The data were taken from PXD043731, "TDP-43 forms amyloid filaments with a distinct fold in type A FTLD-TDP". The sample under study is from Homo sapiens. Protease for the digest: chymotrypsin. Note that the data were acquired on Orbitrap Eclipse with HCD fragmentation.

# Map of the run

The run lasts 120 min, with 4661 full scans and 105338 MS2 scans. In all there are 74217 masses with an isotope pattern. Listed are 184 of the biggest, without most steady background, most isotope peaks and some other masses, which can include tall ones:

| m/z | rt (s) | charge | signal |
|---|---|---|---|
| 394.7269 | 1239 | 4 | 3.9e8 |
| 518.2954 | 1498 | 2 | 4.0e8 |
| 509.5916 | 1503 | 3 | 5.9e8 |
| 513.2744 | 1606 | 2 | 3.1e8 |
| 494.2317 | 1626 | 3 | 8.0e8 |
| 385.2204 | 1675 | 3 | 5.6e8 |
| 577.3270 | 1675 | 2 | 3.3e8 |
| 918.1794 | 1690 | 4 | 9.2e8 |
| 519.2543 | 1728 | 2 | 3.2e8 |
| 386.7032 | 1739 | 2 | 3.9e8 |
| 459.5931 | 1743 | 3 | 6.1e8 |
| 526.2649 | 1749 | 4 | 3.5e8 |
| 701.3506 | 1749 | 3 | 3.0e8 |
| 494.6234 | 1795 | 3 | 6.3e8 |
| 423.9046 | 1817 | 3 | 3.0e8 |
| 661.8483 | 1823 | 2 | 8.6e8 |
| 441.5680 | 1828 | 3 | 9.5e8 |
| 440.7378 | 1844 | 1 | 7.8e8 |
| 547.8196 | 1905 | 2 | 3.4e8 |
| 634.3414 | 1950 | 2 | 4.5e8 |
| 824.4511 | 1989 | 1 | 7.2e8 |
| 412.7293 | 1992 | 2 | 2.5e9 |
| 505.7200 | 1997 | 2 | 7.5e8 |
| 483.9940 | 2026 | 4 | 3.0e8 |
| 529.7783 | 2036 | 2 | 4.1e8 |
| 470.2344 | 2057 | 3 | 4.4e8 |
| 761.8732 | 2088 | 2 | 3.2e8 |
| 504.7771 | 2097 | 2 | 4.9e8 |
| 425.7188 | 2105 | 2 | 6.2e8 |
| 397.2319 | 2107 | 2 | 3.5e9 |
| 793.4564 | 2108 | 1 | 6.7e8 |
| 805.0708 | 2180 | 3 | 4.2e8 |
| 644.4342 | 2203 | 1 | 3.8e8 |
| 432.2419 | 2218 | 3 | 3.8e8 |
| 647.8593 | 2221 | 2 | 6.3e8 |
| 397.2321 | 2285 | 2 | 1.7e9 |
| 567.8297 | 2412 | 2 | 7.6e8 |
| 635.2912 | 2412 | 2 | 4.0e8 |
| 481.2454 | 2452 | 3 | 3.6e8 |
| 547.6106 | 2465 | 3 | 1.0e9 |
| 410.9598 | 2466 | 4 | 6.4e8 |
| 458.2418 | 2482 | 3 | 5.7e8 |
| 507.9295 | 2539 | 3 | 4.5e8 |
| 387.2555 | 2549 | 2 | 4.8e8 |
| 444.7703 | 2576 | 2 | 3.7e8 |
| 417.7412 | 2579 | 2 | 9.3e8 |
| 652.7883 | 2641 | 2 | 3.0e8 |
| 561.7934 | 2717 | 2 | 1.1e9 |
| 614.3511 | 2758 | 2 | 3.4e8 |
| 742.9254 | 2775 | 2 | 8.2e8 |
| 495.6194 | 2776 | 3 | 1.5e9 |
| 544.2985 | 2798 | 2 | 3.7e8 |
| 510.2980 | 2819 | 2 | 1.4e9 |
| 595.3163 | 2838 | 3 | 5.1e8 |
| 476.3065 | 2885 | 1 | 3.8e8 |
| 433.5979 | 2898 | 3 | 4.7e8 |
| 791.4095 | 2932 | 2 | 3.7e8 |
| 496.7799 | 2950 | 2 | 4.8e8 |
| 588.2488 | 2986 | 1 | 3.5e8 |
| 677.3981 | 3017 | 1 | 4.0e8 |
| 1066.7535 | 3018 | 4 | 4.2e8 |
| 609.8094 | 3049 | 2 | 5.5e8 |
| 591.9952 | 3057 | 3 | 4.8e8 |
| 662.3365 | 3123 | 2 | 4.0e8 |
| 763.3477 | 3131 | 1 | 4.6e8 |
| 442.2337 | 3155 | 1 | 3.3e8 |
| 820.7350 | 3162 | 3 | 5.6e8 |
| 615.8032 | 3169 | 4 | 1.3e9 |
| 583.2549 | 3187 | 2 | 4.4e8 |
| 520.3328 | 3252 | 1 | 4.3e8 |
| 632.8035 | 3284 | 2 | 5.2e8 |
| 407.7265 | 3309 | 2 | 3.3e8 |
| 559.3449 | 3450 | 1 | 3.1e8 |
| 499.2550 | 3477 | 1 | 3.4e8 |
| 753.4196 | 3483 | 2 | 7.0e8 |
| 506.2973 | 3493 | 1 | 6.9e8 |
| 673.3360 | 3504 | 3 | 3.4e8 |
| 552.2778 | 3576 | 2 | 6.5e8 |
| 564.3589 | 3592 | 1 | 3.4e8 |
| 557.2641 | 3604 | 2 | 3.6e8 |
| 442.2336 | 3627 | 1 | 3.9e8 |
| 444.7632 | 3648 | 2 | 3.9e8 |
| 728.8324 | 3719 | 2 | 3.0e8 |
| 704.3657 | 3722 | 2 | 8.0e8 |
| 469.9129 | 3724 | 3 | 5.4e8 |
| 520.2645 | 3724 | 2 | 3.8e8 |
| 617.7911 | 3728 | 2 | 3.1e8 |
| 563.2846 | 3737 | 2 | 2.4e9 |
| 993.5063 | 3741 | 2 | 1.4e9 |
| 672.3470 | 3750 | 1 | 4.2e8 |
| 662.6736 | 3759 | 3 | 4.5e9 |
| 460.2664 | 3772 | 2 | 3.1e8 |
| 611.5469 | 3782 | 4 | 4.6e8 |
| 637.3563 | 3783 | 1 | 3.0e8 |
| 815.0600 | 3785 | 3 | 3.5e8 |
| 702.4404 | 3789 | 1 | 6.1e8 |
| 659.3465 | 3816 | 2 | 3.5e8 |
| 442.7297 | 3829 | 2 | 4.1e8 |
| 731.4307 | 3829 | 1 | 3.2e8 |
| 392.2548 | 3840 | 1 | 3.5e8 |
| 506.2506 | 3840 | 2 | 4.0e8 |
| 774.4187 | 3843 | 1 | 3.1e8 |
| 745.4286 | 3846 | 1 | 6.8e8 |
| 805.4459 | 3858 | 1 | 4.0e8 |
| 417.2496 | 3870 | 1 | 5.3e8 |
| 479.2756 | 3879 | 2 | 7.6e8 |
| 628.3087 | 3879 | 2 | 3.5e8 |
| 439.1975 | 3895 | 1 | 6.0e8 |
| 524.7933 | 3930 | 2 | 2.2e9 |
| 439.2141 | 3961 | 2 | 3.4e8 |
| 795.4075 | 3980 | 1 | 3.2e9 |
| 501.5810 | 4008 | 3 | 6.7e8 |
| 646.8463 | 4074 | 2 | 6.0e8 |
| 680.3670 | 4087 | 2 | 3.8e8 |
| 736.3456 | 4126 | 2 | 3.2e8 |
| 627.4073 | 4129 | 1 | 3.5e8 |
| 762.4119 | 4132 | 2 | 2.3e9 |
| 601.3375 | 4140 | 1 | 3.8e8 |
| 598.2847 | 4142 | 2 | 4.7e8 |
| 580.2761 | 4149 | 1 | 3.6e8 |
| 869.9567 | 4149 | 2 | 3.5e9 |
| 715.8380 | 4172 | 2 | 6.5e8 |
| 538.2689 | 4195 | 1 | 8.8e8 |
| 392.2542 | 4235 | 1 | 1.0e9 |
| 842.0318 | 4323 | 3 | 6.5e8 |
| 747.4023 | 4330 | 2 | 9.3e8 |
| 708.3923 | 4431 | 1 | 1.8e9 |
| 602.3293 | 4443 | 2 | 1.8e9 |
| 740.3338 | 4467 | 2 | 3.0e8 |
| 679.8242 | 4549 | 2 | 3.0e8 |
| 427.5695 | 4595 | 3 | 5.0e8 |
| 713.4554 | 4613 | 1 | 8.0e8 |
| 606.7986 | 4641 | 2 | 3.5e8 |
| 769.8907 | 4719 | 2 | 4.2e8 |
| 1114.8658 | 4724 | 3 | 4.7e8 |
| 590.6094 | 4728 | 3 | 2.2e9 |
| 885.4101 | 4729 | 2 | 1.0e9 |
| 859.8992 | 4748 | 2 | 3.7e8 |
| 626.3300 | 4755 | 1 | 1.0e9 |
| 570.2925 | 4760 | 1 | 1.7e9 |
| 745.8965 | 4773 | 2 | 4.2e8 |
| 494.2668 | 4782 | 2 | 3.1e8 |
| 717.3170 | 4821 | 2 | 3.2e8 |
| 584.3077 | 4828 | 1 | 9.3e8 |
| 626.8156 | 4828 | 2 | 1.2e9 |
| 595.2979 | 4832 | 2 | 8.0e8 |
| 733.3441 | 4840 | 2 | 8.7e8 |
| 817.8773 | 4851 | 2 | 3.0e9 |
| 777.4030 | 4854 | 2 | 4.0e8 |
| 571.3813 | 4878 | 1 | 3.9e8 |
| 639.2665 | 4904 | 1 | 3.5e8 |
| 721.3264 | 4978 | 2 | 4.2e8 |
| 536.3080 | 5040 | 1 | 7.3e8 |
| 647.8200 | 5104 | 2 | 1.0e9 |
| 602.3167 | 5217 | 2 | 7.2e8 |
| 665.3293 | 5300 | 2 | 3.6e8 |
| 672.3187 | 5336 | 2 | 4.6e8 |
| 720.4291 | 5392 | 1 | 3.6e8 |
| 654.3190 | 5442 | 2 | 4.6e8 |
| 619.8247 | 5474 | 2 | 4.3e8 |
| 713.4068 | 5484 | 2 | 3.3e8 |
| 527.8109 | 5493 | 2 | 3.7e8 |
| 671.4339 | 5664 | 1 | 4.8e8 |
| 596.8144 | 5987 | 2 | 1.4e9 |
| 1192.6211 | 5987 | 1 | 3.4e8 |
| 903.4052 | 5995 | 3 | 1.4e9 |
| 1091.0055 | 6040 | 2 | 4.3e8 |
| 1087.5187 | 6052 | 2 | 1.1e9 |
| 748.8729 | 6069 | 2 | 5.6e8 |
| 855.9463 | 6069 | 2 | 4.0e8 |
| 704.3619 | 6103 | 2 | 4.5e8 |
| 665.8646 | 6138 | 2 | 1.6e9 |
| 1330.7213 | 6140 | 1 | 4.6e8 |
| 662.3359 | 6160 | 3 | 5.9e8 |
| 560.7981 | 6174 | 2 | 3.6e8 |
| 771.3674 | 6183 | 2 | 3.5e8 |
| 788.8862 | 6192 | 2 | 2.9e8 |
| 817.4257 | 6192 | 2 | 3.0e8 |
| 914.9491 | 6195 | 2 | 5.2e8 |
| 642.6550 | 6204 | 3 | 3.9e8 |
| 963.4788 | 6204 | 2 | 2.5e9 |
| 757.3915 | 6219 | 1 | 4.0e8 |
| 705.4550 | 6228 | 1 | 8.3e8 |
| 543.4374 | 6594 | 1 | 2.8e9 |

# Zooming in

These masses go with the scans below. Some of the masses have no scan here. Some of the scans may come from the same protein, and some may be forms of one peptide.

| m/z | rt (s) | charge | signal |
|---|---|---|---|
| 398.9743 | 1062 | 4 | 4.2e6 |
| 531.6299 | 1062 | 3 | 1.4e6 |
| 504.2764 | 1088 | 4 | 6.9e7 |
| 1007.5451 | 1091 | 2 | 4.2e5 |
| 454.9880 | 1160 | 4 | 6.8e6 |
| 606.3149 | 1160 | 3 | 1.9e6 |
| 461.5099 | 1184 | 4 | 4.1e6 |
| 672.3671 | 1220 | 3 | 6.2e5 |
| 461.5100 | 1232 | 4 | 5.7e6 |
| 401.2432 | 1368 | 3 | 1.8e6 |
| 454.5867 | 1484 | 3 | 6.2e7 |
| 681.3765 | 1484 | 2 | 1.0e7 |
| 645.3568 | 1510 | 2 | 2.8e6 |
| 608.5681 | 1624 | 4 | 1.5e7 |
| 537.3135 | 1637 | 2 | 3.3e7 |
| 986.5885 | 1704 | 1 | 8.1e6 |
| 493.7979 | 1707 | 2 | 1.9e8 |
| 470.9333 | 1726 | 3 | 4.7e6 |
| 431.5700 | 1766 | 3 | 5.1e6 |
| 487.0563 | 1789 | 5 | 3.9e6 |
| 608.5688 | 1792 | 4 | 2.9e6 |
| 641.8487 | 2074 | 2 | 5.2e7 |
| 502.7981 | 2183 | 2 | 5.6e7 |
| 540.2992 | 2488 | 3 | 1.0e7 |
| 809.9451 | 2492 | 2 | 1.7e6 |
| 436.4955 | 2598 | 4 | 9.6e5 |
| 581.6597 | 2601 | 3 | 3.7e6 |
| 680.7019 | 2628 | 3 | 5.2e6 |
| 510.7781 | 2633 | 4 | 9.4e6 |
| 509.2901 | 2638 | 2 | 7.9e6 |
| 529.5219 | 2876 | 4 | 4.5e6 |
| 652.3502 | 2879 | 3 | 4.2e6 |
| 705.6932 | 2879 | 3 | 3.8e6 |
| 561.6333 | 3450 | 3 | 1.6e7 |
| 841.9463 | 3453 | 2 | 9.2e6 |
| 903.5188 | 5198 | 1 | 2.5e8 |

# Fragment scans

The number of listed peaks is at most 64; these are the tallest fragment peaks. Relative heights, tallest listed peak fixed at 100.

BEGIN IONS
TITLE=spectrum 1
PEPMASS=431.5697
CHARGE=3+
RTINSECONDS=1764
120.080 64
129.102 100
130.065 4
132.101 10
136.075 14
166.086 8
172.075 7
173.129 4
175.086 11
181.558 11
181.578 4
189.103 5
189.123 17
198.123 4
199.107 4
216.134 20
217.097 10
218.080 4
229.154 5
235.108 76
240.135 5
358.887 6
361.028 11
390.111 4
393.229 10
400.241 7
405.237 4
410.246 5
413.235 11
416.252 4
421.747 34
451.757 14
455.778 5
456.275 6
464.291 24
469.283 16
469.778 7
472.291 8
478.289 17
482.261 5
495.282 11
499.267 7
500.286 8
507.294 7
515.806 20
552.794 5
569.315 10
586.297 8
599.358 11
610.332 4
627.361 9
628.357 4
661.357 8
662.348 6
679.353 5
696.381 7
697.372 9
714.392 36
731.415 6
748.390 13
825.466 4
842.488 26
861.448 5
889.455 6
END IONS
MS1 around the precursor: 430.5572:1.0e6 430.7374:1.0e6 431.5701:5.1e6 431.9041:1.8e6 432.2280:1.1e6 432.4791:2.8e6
Ranked matches:
1. DFKDRVQSKIG - favoured
Peak identities: {"120.080": "imm(F)", "189.123": "y2", "235.108": "a2", "393.229": "y10+++", "451.757": "y8++", "499.267": "DRVQ internal", "507.294": "y9-NH3++", "515.806": "y9++", "552.794": "b9++", "889.455": "b7"}

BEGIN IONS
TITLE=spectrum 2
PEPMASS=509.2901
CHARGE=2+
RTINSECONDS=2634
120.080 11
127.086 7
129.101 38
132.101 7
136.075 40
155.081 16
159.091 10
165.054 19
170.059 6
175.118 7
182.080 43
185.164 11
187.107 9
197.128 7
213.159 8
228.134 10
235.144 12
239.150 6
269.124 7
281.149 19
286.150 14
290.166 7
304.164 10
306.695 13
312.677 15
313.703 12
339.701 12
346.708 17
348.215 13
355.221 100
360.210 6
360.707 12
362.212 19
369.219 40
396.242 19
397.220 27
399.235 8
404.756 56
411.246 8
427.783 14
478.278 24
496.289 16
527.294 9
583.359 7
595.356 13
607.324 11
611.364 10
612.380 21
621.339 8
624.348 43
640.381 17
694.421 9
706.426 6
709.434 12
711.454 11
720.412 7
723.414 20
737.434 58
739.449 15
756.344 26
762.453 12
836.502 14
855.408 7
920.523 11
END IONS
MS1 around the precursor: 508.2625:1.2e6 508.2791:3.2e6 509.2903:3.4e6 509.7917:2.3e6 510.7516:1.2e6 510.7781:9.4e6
Ranked matches:
1. PGGGKVQIVY - secure
Peak identities: {"127.086": "a2", "136.075": "imm(Y)", "155.081": "b2", "182.080": "y1", "269.124": "b4", "281.149": "y2", "304.164": "b7-NH3++", "312.677": "b7++", "360.210": "b8-H2O++", "360.707": "b8-NH3++", "369.219": "b8++", "397.220": "b5", "478.278": "b6-H2O", "496.289": "b6", "607.324": "b7-NH3", "624.348": "b7", "709.434": "a8", "720.412": "b8-NH3", "737.434": "b8", "836.502": "b9", "920.523": "y9"}

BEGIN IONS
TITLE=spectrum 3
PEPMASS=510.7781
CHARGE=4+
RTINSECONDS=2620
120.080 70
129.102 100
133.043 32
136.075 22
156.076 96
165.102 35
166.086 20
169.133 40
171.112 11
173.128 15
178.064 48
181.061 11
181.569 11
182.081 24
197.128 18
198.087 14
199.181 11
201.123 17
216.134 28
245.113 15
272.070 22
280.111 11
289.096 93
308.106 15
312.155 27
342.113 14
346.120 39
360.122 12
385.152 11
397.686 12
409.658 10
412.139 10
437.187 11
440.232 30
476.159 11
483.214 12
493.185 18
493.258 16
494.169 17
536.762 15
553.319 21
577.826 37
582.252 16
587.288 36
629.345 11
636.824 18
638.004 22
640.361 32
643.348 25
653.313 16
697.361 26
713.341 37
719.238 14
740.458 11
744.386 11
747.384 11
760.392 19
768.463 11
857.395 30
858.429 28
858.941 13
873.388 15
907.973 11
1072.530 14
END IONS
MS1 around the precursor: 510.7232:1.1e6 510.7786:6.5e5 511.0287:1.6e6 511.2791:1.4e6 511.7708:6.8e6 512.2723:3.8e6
Ranked matches:
1. KPVDLSKVTSKC(cam)GSLGNIH - secure
Peak identities: {"133.043": "imm(C(cam))", "156.076": "y1", "312.155": "y6-NH3++", "440.232": "y4", "536.762": "y10++", "553.319": "y5", "587.288": "y11++", "636.824": "y12++", "638.004": "y18+++", "640.361": "b6", "697.361": "y7", "744.386": "b14++", "768.463": "b7", "857.395": "y8", "858.429": "y16++", "907.973": "y17++", "1072.530": "y10"}

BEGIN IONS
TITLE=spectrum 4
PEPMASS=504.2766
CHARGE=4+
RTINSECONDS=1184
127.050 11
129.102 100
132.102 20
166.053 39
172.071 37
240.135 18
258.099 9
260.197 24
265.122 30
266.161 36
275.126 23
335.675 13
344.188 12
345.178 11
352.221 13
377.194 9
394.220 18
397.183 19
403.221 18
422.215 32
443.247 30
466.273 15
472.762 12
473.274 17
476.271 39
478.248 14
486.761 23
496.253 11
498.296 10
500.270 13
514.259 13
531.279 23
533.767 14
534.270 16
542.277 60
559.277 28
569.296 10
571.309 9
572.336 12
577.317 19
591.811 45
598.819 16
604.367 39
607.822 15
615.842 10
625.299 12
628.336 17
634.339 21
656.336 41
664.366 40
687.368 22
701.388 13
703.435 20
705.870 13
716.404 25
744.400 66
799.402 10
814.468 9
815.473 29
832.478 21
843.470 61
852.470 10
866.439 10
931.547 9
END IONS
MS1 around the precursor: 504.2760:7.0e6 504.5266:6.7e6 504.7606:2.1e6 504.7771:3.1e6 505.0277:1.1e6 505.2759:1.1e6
Ranked matches:
1. GNIHHKPGGGQVEVKSEKL - secure
Peak identities: {"132.102": "y1", "172.071": "b2", "260.197": "y2", "266.161": "HK internal", "275.126": "HH internal", "335.675": "b6-NH3++", "344.188": "b6++", "345.178": "KSE internal", "352.221": "y6++", "394.220": "a4", "397.183": "PGGGQ internal", "403.221": "HHK internal", "422.215": "b4", "443.247": "y13+++", "466.273": "y8++", "473.274": "KSEK internal", "476.271": "y4", "478.248": "b10++", "496.253": "PGGGQV internal", "500.270": "HHKP internal", "531.279": "a5", "533.767": "b11-NH3++", "534.270": "b11-NH3++ M+1", "542.277": "b11++", "559.277": "b5", "577.317": "y16+++", "591.811": "b12++", "604.367": "y5", "615.842": "y12++", "628.336": "b18+++", "656.336": "b13++", "664.366": "y13++", "687.368": "b6", "703.435": "y6", "705.870": "b14++", "814.468": "y7-H2O", "832.478": "y7", "931.547": "y8"}

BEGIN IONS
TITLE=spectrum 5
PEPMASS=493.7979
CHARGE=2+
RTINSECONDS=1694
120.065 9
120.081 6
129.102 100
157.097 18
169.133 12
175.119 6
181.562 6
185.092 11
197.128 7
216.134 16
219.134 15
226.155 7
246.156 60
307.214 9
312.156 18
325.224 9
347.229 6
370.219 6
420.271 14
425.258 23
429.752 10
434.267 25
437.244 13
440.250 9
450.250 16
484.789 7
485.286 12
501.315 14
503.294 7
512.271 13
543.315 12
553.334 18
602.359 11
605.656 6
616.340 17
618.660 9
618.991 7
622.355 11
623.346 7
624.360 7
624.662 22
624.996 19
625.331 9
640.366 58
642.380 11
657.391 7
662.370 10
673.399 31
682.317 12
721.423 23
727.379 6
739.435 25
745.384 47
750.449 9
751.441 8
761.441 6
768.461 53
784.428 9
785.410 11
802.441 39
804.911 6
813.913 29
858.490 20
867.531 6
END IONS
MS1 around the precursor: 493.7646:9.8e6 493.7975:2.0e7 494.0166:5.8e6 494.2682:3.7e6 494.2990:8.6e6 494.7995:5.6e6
Ranked matches:
1. KPVDLSKVT - secure
Peak identities: {"120.065": "y1", "219.134": "y2", "226.155": "b2", "307.214": "b3-H2O", "312.156": "PVD internal", "325.224": "b3", "347.229": "y3", "425.258": "b8-H2O++", "429.752": "y8++", "440.250": "b4", "484.789": "parent-H2O++", "485.286": "parent-NH3++", "512.271": "PVDLS internal", "553.334": "b5", "622.355": "b6-H2O", "623.346": "b6-NH3", "640.366": "b6", "662.370": "y6", "750.449": "b7-H2O", "751.441": "b7-NH3", "761.441": "y7", "768.461": "b7", "858.490": "y8", "867.531": "b8"}

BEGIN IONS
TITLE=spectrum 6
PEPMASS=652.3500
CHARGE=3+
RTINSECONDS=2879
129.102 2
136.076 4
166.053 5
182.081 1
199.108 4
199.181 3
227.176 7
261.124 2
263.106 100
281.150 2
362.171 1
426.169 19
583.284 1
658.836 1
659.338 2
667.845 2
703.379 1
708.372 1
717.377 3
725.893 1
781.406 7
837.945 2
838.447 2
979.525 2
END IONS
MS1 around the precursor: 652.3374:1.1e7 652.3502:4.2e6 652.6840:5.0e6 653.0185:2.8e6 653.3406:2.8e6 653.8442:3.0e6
Compared with scan 2, the neutral mass is about 937.46 Da heavier. The peaks in common include that scan's y1 and y2. Moved by the same mass, divided by the ion's charge: scan 2's b7++ to 781.406 (b15++ here), b8++ to 837.945 (b16++ here).
Ranked matches:
1. STENLKHQPGGGKVQIVY - uncertain
2. GSKDNIKHVPGGGSVQIVY - uncertain
More than one peptide fits the precursor and some of the fragments.
Peak identities for the leading candidate: {"136.076": "imm(Y)", "182.081": "y1", "281.150": "y2", "658.836": "b13-H2O++", "659.338": "b13-NH3++", "667.845": "b13++", "708.372": "b14-H2O++", "717.377": "b14++", "781.406": "b15++", "837.945": "b16++", "838.447": "b16++ M+1"}

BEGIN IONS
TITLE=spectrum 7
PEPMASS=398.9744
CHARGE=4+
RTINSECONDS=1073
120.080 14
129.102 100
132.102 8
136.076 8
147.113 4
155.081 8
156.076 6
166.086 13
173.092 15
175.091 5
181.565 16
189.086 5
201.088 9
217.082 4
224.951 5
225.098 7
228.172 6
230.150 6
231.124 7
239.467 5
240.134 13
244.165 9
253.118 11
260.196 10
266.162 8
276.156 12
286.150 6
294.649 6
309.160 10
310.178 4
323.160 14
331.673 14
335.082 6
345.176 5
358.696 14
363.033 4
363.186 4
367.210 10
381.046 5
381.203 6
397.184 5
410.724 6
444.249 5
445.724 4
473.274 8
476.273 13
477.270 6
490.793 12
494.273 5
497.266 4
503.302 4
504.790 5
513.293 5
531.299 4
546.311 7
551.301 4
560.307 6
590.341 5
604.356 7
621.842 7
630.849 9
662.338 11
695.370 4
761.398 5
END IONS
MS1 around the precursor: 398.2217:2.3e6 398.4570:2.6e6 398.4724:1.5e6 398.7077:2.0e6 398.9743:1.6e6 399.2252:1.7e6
Against scan 4, the neutral mass is about 421.21 Da lighter. The peaks in common include that scan's y1, y2, y4 and y5. Moved by the same mass, divided by the ion's charge: scan 4's b6 to 266.162 (b2 here), b11++ to 331.673 (b7++ here), b12++ to 381.203 (b8++ here), b13++ to 445.724 (b9++ here).
Ranked matches:
1. HKPGGGQVEVKSEKL - secure
Peak identities: {"132.102": "y1", "260.196": "y2", "266.162": "b2", "323.160": "b7-NH3++", "331.673": "b7++", "381.203": "b8++", "445.724": "b9++", "476.273": "y4", "604.356": "y5", "662.338": "b7", "761.398": "b8"}

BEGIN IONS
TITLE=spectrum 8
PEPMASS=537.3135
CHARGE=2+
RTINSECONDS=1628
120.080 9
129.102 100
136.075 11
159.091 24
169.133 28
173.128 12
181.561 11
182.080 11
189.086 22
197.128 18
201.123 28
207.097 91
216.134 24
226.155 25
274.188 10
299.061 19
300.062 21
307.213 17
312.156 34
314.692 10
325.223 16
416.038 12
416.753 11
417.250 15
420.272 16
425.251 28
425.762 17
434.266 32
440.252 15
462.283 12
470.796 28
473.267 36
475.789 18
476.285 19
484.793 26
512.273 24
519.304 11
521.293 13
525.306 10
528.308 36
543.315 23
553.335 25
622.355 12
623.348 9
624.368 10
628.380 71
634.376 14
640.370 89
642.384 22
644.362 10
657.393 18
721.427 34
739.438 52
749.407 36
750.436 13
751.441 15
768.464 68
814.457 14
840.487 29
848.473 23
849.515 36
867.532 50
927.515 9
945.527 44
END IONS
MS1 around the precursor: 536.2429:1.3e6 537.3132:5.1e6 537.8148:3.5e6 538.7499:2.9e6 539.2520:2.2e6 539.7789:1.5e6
Against scan 5, this peptide measures about 87.03 Da heavier. The peaks in common include that scan's b2, b3, b4, b5, b6, b7 and b8. Shifted by that mass: scan 5's y1 to 207.097 (y2 here), y3 to 434.266 (y4 here), y6 to 749.407 (y7 here), y7 to 848.473 (y8 here), y8 to 945.527 (y9 here).
Ranked matches:
1. KPVDLSKVTS - secure
Peak identities: {"169.133": "PV-CO internal", "173.128": "LS-CO internal", "189.086": "y2-H2O", "197.128": "PV internal", "201.123": "LS internal", "207.097": "y2", "216.134": "SK internal", "226.155": "b2", "307.213": "b3-H2O", "312.156": "PVD internal", "325.223": "b3", "434.266": "y4", "440.252": "b4", "473.267": "y9++", "475.789": "b9-H2O++", "476.285": "b9-NH3++", "484.793": "b9++", "512.273": "PVDLS internal", "521.293": "y5", "528.308": "parent-H2O++", "553.335": "b5", "622.355": "b6-H2O", "623.348": "b6-NH3", "634.376": "y6", "640.370": "b6", "749.407": "y7", "751.441": "b7-NH3", "768.464": "b7", "848.473": "y8", "849.515": "b8-H2O", "867.532": "b8", "927.515": "y9-H2O", "945.527": "y9"}

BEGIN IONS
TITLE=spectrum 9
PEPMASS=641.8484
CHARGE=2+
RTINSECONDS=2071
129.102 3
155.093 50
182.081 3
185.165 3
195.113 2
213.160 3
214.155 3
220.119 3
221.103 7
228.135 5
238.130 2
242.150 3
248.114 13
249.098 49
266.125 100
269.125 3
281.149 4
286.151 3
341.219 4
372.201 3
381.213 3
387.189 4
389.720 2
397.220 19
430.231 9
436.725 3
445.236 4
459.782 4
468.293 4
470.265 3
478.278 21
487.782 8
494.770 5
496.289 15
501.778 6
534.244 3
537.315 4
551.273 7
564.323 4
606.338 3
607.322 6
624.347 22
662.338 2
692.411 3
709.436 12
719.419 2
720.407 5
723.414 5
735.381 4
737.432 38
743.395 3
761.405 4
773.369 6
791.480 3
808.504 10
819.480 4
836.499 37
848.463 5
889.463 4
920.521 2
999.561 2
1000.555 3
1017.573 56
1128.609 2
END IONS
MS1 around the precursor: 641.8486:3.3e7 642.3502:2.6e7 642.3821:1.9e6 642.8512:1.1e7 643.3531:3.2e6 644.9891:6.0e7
Relative to scan 2, the neutral mass is about 265.12 Da heavier. Recurring here: scan 2's y1, y2 and y9. Moved by the same mass, divided by the ion's charge: scan 2's b4 to 534.244 (b6 here), b5 to 662.338 (b7 here), b6 to 761.405 (b8 here), b7 to 889.463 (b9 here), b7++ to 445.236 (b9++ here).
Ranked matches:
1. HQPGGGKVQIVY - secure
Peak identities: {"182.081": "y1", "185.165": "IV-CO internal", "213.160": "IV internal", "214.155": "QI-CO internal", "228.135": "VQ internal", "238.130": "a2", "242.150": "QI internal", "248.114": "b2-H2O", "249.098": "b2-NH3", "266.125": "b2", "269.125": "PGGG internal", "281.149": "y2", "341.219": "VQI internal", "372.201": "b8-H2O++", "397.220": "PGGGK internal", "436.725": "b9-NH3++", "445.236": "b9++", "496.289": "PGGGKV internal", "501.778": "b10++", "534.244": "b6", "662.338": "b7", "743.395": "b8-H2O", "761.405": "b8", "889.463": "b9", "920.521": "y9", "1000.555": "y10-NH3", "1017.573": "y10", "1128.609": "y11-NH3"}

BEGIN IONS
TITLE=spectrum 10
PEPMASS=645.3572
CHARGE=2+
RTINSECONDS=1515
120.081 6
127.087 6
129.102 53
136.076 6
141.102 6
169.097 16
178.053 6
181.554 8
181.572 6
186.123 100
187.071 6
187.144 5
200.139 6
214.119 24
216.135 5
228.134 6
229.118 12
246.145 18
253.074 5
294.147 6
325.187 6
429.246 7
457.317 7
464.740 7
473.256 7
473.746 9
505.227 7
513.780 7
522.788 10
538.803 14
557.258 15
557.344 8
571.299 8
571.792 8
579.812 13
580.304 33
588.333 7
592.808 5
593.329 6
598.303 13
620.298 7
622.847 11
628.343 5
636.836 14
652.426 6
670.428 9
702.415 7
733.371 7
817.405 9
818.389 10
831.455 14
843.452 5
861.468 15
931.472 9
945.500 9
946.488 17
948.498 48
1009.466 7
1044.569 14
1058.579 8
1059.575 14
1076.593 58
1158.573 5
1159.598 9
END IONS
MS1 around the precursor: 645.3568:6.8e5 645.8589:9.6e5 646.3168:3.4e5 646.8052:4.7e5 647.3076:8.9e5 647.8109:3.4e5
Ranked matches:
1. NVKSKIGSTENL - secure
Peak identities: {"186.123": "a2", "214.119": "b2", "216.135": "KS internal", "228.134": "y2-H2O", "229.118": "y2-NH3", "246.145": "y2", "325.187": "b3-NH3", "429.246": "b4", "457.317": "KSKI internal", "513.780": "b10-H2O++", "522.788": "b10++", "538.803": "y10++", "557.344": "b5", "571.299": "b11-NH3++", "579.812": "b11++", "588.333": "y11++", "620.298": "y6", "636.836": "parent-NH3++", "670.428": "b6", "733.371": "y7", "843.452": "y8-H2O", "861.468": "y8", "931.472": "y9-NH3", "948.498": "y9", "1044.569": "b10", "1058.579": "y10-H2O", "1059.575": "y10-NH3", "1076.593": "y10"}

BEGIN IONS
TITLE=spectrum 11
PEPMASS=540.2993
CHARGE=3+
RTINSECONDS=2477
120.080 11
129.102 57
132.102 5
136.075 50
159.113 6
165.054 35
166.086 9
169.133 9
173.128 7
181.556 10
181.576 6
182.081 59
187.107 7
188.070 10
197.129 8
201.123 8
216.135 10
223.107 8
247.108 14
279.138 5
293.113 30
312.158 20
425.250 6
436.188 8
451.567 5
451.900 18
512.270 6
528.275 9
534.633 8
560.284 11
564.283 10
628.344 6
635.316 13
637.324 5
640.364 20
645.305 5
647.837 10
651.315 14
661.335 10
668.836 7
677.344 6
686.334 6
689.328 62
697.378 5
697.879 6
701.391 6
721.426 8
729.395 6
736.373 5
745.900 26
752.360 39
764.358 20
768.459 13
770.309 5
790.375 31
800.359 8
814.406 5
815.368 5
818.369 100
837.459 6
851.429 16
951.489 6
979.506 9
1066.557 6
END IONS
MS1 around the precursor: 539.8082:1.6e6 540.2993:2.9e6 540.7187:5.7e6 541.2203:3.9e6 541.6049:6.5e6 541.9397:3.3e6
Compared with scan 3, this peptide measures about 421.21 Da lighter. Shared peaks include scan 3's b6 and b7. Moved by the same mass, divided by the ion's charge: scan 3's y8 to 436.188 (y4 here), y10 to 651.315 (y6 here), y16++ to 647.837 (y12++ here), y17++ to 697.378 (y13++ here).
Ranked matches:
1. KPVDLSKVTSKC(cam)GSL - secure
Peak identities: {"132.102": "y1", "201.123": "y2-H2O", "436.188": "y4", "512.270": "PVDLS internal", "534.633": "parent-NH3+++", "564.283": "y5", "640.364": "b6", "647.837": "y12++", "651.315": "y6", "697.378": "y13++", "697.879": "y13++ M+1", "745.900": "y14++", "752.360": "y7", "768.459": "b7", "851.429": "y8", "1066.557": "y10"}

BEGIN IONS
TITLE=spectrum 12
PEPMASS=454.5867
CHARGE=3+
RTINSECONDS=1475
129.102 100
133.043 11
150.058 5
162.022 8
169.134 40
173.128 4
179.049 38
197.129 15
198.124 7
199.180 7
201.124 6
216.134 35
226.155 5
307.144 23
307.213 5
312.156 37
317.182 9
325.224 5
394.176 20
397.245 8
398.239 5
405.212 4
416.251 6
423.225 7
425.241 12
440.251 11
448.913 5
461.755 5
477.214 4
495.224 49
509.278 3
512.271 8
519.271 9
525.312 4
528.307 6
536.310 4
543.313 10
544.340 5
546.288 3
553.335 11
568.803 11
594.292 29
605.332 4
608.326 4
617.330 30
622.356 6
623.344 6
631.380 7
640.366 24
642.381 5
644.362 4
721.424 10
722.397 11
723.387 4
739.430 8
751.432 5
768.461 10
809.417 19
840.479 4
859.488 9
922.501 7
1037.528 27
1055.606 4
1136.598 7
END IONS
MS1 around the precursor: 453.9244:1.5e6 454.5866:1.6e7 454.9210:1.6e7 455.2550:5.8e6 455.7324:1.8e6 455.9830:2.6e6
Against scan 11, the neutral mass is about 257.14 Da lighter. The peaks in common include that scan's b6 and b7. Shifted by that mass: scan 11's y4 to 179.049 (y1 here), y5 to 307.144 (y2 here), y6 to 394.176 (y3 here), y7 to 495.224 (y4 here), y8 to 594.292 (y5 here).
Ranked matches:
1. KPVDLSKVTSKC(cam) - secure
Peak identities: {"133.043": "imm(C(cam))", "169.134": "PV-CO internal", "173.128": "LS-CO internal", "179.049": "y1", "197.129": "PV internal", "198.124": "SK-H2O internal", "201.124": "LS internal", "216.134": "SK internal", "226.155": "b2", "307.144": "y2", "307.213": "b3-H2O", "312.156": "PVD internal", "317.182": "TSK internal", "325.224": "b3", "394.176": "y3", "405.212": "y7++", "416.251": "SKVT internal", "423.225": "b4-NH3", "425.241": "PVDL internal", "440.251": "b4", "448.913": "parent-NH3+++", "461.755": "y8++", "477.214": "y4-H2O", "495.224": "y4", "512.271": "PVDLS internal", "519.271": "y9++", "528.307": "b10++", "536.310": "b5-NH3", "553.335": "b5", "568.803": "y10++", "594.292": "y5", "608.326": "y11-H2O++", "617.330": "y11++", "622.356": "b6-H2O", "623.344": "b6-NH3", "640.366": "b6", "751.432": "b7-NH3", "768.461": "b7", "809.417": "y7", "922.501": "y8", "1037.528": "y9", "1055.606": "b10", "1136.598": "y10"}

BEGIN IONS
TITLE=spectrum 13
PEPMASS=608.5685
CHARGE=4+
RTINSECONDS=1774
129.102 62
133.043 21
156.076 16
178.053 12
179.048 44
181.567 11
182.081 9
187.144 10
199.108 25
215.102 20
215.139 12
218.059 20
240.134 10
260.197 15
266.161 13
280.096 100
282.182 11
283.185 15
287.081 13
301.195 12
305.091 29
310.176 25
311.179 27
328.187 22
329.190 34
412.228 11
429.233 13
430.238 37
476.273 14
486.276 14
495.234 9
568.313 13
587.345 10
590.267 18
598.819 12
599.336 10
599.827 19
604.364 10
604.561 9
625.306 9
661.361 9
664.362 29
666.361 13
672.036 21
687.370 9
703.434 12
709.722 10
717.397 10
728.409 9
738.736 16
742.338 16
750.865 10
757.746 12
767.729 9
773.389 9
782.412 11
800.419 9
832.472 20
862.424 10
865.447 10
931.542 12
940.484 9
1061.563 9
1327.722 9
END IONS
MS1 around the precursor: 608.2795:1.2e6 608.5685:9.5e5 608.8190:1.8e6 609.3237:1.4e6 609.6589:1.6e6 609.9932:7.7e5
Against scan 4, the neutral mass is about 417.17 Da heavier. Recurring here: that scan's y2, y4, y5, y6, y7, y8 and y13++. Shifted by that mass, divided by the ion's charge: that scan's b11++ to 750.865 (b15++ here).
Ranked matches:
1. C(cam)GSLGNIHHKPGGGQVEVKSEKL - secure
Peak identities: {"133.043": "a1", "218.059": "b2", "260.197": "y2", "287.081": "b3-H2O", "305.091": "b3", "310.176": "VEV-H2O internal", "328.187": "VEV internal", "476.273": "y4", "587.345": "y5-NH3", "604.364": "y5", "664.362": "y13++", "672.036": "y19+++", "703.434": "y6", "709.722": "y20+++", "728.409": "y14++", "738.736": "y21+++", "742.338": "b15-NH3++", "750.865": "b15++", "757.746": "y22+++", "832.472": "y7", "931.542": "y8", "1327.722": "y13"}

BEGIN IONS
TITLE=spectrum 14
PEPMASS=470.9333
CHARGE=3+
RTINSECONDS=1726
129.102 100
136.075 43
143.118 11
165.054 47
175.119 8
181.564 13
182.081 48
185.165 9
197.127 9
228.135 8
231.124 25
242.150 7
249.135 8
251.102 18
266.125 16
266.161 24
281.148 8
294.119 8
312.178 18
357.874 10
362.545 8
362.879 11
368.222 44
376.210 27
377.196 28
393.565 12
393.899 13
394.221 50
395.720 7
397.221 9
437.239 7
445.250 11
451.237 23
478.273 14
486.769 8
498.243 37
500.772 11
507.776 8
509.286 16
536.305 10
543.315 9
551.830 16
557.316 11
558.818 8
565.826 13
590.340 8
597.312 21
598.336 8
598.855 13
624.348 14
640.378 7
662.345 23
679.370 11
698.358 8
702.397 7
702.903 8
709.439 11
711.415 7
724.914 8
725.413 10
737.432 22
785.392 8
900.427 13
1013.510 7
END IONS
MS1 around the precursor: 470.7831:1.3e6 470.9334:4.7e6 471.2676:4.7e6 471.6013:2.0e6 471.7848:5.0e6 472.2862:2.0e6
Compared with scan 9, this peptide measures about 128.10 Da heavier. Shared peaks include that scan's y1 and y2. Shifted by that mass, divided by the ion's charge: scan 9's b2 to 394.221 (b3 here), b6 to 662.345 (b7 here), b9++ to 509.286 (b10++ here), b10++ to 565.826 (b11++ here).
Ranked matches:
1. KHQPGGGKVQIVY - secure
Peak identities: {"136.075": "imm(Y)", "182.081": "y1", "249.135": "b2-NH3", "266.161": "b2", "281.148": "y2", "376.210": "b3-H2O", "377.196": "b3-NH3", "394.221": "b3", "395.720": "b8++", "397.221": "PGGGK internal", "445.250": "b9++", "500.772": "b10-NH3++", "509.286": "b10++", "557.316": "b11-NH3++", "565.826": "b11++", "662.345": "b7"}

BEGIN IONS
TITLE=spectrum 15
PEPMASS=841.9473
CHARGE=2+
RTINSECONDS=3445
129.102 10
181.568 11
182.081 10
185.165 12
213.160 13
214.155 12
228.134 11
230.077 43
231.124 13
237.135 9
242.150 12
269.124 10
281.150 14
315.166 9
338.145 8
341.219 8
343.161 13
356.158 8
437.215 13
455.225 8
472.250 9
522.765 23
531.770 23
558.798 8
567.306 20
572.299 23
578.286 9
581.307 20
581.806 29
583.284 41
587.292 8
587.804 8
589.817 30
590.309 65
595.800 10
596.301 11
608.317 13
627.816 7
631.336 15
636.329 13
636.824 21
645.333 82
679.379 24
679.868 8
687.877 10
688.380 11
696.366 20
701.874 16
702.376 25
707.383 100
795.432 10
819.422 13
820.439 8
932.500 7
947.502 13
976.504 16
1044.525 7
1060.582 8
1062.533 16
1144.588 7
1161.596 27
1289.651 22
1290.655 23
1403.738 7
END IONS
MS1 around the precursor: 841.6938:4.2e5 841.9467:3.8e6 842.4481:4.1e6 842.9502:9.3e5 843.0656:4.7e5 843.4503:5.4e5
Ranked matches:
1. DNIKHVPGGGSVQIVY - secure
Peak identities: {"182.081": "y1", "185.165": "IV-CO internal", "213.160": "IV internal", "214.155": "QI-CO internal", "228.134": "NI internal", "230.077": "b2", "237.135": "HV internal", "242.150": "QI internal", "269.124": "PGGG internal", "281.150": "y2", "315.166": "a3", "341.219": "VQI internal", "343.161": "b3", "356.158": "PGGGS internal", "455.225": "PGGGSV internal", "522.765": "b11-H2O++", "531.770": "b11++", "572.299": "b12-H2O++", "581.307": "b12++", "581.806": "b12++ M+1", "590.309": "b5-H2O", "608.317": "b5", "636.329": "b13-H2O++", "636.824": "b13-NH3++", "645.333": "b13++", "701.874": "b14++", "702.376": "b14++ M+1", "707.383": "b6", "976.504": "y10", "1044.525": "b11-H2O", "1062.533": "b11", "1161.596": "b12", "1289.651": "b13", "1290.655": "b13 M+1"}

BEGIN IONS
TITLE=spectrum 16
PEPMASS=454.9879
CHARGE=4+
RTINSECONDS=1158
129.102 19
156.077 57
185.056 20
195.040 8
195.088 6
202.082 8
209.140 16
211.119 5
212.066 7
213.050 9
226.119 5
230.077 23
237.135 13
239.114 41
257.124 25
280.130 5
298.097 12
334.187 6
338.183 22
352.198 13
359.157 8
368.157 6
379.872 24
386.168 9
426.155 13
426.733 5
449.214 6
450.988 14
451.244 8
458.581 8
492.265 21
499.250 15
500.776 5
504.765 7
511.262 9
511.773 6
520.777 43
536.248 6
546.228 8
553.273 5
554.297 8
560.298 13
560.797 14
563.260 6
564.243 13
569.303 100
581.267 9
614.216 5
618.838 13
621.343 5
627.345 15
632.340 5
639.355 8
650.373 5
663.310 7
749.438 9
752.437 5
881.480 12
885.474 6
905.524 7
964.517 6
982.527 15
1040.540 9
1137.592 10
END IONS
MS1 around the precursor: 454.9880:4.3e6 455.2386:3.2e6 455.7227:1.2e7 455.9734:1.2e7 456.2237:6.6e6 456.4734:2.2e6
Ranked matches:
1. DNITHVPGGGNKKIETH - secure
Peak identities: {"156.077": "y1", "202.082": "a2", "209.140": "HV-CO internal", "212.066": "b2-H2O", "213.050": "b2-NH3", "230.077": "b2", "237.135": "HV internal", "239.114": "y2-H2O", "257.124": "y2", "334.187": "HVP internal", "338.183": "THV internal", "352.198": "ITH internal", "368.157": "y3-H2O", "379.872": "y11+++", "386.168": "y3", "426.733": "y7-NH3++", "458.581": "y13+++", "492.265": "y9++", "499.250": "y4", "511.262": "PGGGNK internal", "511.773": "y10-H2O++", "520.777": "y10++", "553.273": "a5", "560.298": "y11-H2O++", "560.797": "y11-H2O++ M+1", "563.260": "b5-H2O", "564.243": "b5-NH3", "569.303": "y11++", "581.267": "b5", "618.838": "y12++", "627.345": "y5", "663.310": "b6-NH3", "1040.540": "y10", "1137.592": "y11"}

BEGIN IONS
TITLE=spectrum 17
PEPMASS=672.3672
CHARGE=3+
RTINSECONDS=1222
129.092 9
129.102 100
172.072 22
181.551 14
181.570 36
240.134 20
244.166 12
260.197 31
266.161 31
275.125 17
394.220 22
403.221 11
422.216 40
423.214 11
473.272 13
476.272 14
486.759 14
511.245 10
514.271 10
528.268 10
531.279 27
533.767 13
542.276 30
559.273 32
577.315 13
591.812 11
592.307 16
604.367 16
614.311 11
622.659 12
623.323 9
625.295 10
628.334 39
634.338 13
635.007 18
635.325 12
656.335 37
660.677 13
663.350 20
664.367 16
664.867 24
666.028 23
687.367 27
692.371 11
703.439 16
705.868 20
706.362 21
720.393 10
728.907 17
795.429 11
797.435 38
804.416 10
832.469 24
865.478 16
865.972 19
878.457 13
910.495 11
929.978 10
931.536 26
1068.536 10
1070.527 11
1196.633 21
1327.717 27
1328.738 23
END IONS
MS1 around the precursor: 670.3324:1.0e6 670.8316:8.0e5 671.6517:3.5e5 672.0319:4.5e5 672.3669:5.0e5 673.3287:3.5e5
Ranked matches:
1. GNIHHKPGGGQVEVKSEKL with an M+1 precursor - secure
Peak identities: {"172.072": "b2", "260.197": "y2", "394.220": "a4", "403.221": "HHK internal", "422.216": "b4", "473.272": "KSEK internal", "476.272": "y4", "531.279": "a5", "533.767": "b11-NH3++", "542.276": "b11++", "559.273": "b5", "577.315": "y16+++", "591.812": "b12++", "604.367": "y5", "656.335": "b13++", "664.367": "y13++", "664.867": "y13++ M+1", "666.028": "parent-H2O+++", "687.367": "b6", "703.439": "y6", "705.868": "b14++", "804.416": "b16-H2O++", "832.469": "y7", "865.478": "y16++", "931.536": "y8", "1327.717": "y13"}

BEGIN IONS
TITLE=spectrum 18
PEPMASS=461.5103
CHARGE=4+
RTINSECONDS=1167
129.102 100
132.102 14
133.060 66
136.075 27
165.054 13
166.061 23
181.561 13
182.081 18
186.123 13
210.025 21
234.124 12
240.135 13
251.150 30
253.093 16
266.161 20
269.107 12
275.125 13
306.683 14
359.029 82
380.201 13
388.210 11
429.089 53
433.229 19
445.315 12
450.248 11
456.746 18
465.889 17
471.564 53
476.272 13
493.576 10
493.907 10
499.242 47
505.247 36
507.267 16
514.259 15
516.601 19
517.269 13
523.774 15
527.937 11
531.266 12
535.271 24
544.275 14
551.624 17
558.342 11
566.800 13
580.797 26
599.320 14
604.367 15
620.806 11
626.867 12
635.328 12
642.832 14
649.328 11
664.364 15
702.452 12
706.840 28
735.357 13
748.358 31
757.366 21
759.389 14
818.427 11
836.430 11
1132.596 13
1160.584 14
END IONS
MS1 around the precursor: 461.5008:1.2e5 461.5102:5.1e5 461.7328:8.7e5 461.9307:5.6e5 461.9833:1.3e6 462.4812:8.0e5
Against scan 4, this peptide measures about 171.07 Da lighter. The peaks in common include that scan's y1, y4, y5 and y13++. Moved by the same mass, divided by the ion's charge: that scan's b4 to 251.150 (b2 here), b5 to 388.210 (b3 here), b11++ to 456.746 (b9++ here).
Ranked matches:
1. IHHKPGGGQVEVKSEKL - probable
Peak identities: {"132.102": "y1", "251.150": "b2", "388.210": "b3", "456.746": "b9++", "476.272": "y4", "604.367": "y5", "664.364": "y13++"}

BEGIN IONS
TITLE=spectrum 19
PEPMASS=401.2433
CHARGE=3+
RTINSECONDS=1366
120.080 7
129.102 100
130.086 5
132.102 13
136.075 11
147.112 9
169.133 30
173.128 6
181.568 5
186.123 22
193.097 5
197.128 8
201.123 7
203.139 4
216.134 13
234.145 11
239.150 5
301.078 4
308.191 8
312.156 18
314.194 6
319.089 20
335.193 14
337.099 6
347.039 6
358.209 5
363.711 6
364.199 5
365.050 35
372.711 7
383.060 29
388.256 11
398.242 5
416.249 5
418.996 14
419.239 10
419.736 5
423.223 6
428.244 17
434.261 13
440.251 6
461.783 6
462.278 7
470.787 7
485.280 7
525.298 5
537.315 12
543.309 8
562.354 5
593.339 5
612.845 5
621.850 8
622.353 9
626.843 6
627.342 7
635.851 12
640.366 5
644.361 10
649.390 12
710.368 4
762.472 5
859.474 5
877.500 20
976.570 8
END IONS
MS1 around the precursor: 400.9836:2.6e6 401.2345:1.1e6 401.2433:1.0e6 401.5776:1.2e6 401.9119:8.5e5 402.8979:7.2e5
Compared with scan 8, this peptide measures about 128.10 Da heavier. The peaks in common include that scan's b4 and b6. Moved by the same mass: scan 8's y2 to 335.193 (y3 here), y4 to 562.354 (y5 here), y5 to 649.390 (y6 here), y6 to 762.472 (y7 here), y7 to 877.500 (y8 here).
Ranked matches:
1. KPVDLSKVTSK - secure
Peak identities: {"129.102": "y1-H2O", "130.086": "y1-NH3", "147.112": "y1", "216.134": "y2-H2O", "234.145": "y2", "312.156": "PVD internal", "335.193": "y3", "416.249": "y4-H2O", "423.223": "b4-NH3", "434.261": "y4", "440.251": "b4", "537.315": "y10++", "562.354": "y5", "622.353": "b6-H2O", "640.366": "b6", "649.390": "y6", "762.472": "y7", "877.500": "y8", "976.570": "y9"}

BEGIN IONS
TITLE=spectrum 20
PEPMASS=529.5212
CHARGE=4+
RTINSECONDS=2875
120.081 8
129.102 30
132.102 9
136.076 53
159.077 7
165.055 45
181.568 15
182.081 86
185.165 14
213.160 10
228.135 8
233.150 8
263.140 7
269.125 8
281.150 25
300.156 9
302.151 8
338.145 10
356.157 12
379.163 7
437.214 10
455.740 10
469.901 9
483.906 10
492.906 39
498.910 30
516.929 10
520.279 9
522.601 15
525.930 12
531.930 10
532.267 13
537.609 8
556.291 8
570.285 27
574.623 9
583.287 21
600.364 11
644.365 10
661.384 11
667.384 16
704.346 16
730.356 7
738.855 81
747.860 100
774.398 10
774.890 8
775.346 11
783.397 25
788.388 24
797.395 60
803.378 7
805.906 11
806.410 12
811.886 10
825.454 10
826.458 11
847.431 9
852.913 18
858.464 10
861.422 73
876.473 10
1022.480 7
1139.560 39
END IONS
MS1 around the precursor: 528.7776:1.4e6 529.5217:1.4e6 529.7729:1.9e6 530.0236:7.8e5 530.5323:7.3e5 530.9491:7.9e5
Relative to scan 15, this peptide measures about 432.18 Da heavier. The peaks in common include scan 15's y1 and y2. Shifted by that mass, divided by the ion's charge: scan 15's b3 to 775.346 (b7 here), b6 to 1139.560 (b10 here), b11++ to 747.860 (b15++ here), b12++ to 797.395 (b16++ here), b13++ to 861.422 (b17++ here).
Ranked matches:
1. C(cam)GSKDNIKHVPGGGSVQIVY - probable
Peak identities: {"136.076": "imm(Y)", "182.081": "y1", "185.165": "IV-CO internal", "213.160": "IV internal", "228.135": "NI internal", "263.140": "y2-H2O", "269.125": "PGGG internal", "281.150": "y2", "356.157": "PGGGS internal", "469.901": "b14+++", "498.910": "b15+++", "531.930": "b16+++", "532.267": "b16+++ M+1", "570.285": "b10++", "574.623": "b17+++", "704.346": "b14++", "738.855": "b15-H2O++", "747.860": "b15++", "775.346": "b7", "788.388": "b16-H2O++", "797.395": "b16++", "852.913": "b17-NH3++", "861.422": "b17++", "1022.480": "b9-H2O", "1139.560": "b10"}

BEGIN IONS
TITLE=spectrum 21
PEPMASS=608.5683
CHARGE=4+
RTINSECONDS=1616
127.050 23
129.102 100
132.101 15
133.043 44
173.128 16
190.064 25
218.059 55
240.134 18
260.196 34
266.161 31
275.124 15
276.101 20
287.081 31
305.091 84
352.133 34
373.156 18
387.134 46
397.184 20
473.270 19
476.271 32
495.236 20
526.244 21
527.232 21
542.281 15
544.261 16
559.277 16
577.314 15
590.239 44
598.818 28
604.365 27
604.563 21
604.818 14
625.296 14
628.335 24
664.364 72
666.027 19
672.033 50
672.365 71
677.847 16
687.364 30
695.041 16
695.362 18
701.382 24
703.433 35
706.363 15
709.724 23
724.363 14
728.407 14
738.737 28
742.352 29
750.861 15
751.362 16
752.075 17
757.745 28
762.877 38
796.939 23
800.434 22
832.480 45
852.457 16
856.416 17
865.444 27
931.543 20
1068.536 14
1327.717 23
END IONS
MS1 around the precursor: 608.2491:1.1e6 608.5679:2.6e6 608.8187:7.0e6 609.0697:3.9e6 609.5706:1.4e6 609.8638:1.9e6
Same precursor as scan 13, but 3 min earlier. Recurring here: that scan's y8, y13, y13++, y14++, y19+++, y20+++, y21+++ and y22+++.
Ranked matches:
1. C(cam)GSLGNIHHKPGGGQVEVKSEKL - secure
Peak identities: {"132.101": "y1", "133.043": "a1", "190.064": "a2", "218.059": "b2", "260.196": "y2", "266.161": "HK internal", "275.124": "HH internal", "287.081": "b3-H2O", "305.091": "b3", "397.184": "PGGGQ internal", "473.270": "KSEK internal", "476.271": "y4", "544.261": "b10-NH3++", "577.314": "y16+++", "604.365": "y5", "664.364": "y13++", "672.033": "y19+++", "672.365": "y19+++ M+1", "703.433": "y6", "709.724": "y20+++", "728.407": "y14++", "738.737": "y21+++", "742.352": "b15-NH3++", "750.861": "b15++", "751.362": "b15++ M+1", "757.745": "y22+++", "796.939": "y15++", "832.480": "y7", "931.543": "y8", "1327.717": "y13"}

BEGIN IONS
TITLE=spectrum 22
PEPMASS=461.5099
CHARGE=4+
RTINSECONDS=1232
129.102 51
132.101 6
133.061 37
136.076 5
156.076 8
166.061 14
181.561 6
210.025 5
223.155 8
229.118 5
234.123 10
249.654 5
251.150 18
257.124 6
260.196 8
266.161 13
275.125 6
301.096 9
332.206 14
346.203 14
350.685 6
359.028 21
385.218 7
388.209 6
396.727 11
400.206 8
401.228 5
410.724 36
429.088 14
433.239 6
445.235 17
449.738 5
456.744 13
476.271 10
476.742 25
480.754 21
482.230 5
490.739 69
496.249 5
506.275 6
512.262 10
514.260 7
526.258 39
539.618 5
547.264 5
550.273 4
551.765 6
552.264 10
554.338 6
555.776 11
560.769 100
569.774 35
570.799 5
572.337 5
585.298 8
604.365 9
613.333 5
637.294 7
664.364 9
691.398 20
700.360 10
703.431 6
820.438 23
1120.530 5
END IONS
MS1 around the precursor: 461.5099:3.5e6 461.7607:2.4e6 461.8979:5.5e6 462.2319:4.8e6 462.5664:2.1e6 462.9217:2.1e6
Same precursor as scan 18. Recurring here: that scan's b2, b3, b9++, y1, y4, y5 and y13++.
Ranked matches:
1. IHHKPGGGQVEVKSEKL - probable
Peak identities: {"132.101": "y1", "223.155": "a2", "251.150": "b2", "260.196": "y2", "388.209": "b3", "433.239": "y16++++", "456.744": "b9++", "476.271": "y4", "506.275": "b10++", "570.799": "b11++", "604.365": "y5", "664.364": "y13++", "703.431": "y6"}

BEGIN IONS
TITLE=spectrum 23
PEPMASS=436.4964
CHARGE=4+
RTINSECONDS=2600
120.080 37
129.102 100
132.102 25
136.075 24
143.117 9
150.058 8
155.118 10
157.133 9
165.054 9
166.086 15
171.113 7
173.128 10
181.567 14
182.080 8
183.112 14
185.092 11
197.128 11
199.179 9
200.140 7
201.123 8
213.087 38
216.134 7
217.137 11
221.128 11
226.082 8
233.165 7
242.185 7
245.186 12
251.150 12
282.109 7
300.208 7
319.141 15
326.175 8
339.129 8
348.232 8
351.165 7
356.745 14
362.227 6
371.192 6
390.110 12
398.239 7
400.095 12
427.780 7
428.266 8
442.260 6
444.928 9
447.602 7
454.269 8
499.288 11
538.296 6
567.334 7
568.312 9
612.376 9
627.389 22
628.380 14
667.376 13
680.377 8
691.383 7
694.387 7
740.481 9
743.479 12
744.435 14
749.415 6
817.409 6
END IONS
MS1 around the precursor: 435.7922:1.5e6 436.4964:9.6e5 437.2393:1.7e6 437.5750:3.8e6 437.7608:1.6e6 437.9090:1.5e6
Ranked matches:
1. PDLKNVKSKIGSTENL - secure
Peak identities: {"132.102": "y1", "185.092": "a2", "213.087": "b2", "398.239": "b7++", "454.269": "b4", "568.312": "b5", "667.376": "b6", "749.415": "b14++"}

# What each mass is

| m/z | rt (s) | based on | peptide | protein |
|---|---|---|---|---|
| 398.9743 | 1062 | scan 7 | HKPGGGQVEVKSEKL | MAPT |
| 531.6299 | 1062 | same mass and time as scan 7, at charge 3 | HKPGGGQVEVKSEKL | MAPT |
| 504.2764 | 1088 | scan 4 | GNIHHKPGGGQVEVKSEKL | MAPT |
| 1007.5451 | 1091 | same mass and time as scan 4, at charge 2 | GNIHHKPGGGQVEVKSEKL | MAPT |
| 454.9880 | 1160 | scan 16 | DNITHVPGGGNKKIETH | MAPT |
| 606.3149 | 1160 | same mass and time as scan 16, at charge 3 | DNITHVPGGGNKKIETH | MAPT |
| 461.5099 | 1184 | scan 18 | IHHKPGGGQVEVKSEKL | MAPT |
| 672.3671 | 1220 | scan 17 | GNIHHKPGGGQVEVKSEKL with an M+1 precursor | MAPT |
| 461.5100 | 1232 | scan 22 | IHHKPGGGQVEVKSEKL | MAPT |
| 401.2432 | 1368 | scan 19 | KPVDLSKVTSK | MAPT |
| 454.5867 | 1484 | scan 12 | KPVDLSKVTSKC(cam) | MAPT |
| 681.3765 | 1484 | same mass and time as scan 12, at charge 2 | KPVDLSKVTSKC(cam) | MAPT |
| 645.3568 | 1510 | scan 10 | NVKSKIGSTENL | MAPT |
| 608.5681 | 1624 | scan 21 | C(cam)GSLGNIHHKPGGGQVEVKSEKL | MAPT |
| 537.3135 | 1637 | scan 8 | KPVDLSKVTS | MAPT |
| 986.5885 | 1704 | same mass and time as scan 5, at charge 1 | KPVDLSKVT | MAPT |
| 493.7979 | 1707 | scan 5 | KPVDLSKVT | MAPT |
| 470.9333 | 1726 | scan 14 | KHQPGGGKVQIVY | a variant or close relative of MAPT |
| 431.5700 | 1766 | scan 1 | DFKDRVQSKIG (uncertain) | MAPT, if the peptide is right |
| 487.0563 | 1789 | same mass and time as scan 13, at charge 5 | C(cam)GSLGNIHHKPGGGQVEVKSEKL | MAPT |
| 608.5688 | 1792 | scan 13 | C(cam)GSLGNIHHKPGGGQVEVKSEKL | MAPT |
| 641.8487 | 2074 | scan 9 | HQPGGGKVQIVY | a variant or close relative of MAPT |
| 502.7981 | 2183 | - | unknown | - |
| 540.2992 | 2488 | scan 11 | KPVDLSKVTSKC(cam)GSL | MAPT |
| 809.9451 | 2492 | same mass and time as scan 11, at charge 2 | KPVDLSKVTSKC(cam)GSL | MAPT |
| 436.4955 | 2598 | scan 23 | PDLKNVKSKIGSTENL | MAPT |
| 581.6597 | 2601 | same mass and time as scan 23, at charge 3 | PDLKNVKSKIGSTENL | MAPT |
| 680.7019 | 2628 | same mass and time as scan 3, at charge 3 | KPVDLSKVTSKC(cam)GSLGNIH | MAPT |
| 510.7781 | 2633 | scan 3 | KPVDLSKVTSKC(cam)GSLGNIH | MAPT |
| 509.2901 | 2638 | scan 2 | PGGGKVQIVY | a variant or close relative of MAPT |
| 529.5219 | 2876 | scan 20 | C(cam)GSKDNIKHVPGGGSVQIVY | MAPT |
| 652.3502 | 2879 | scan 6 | STENLKHQPGGGKVQIVY (uncertain) | - |
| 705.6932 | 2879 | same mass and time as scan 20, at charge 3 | C(cam)GSKDNIKHVPGGGSVQIVY | MAPT |
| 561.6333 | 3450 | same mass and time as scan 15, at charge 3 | DNIKHVPGGGSVQIVY | MAPT |
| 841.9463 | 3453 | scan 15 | DNIKHVPGGGSVQIVY | MAPT |
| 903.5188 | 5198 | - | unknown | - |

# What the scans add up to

- Scans 2, 3, 4, 5, 7, 8, 9, 10, 11, 12, 13, 14, 15, 16, 17, 18, 19, 20, 21, 22 and 23: 18 peptides of Microtubule-associated protein tau (MAPT, P10636) or of its close relatives. Scan 1 may belong here too.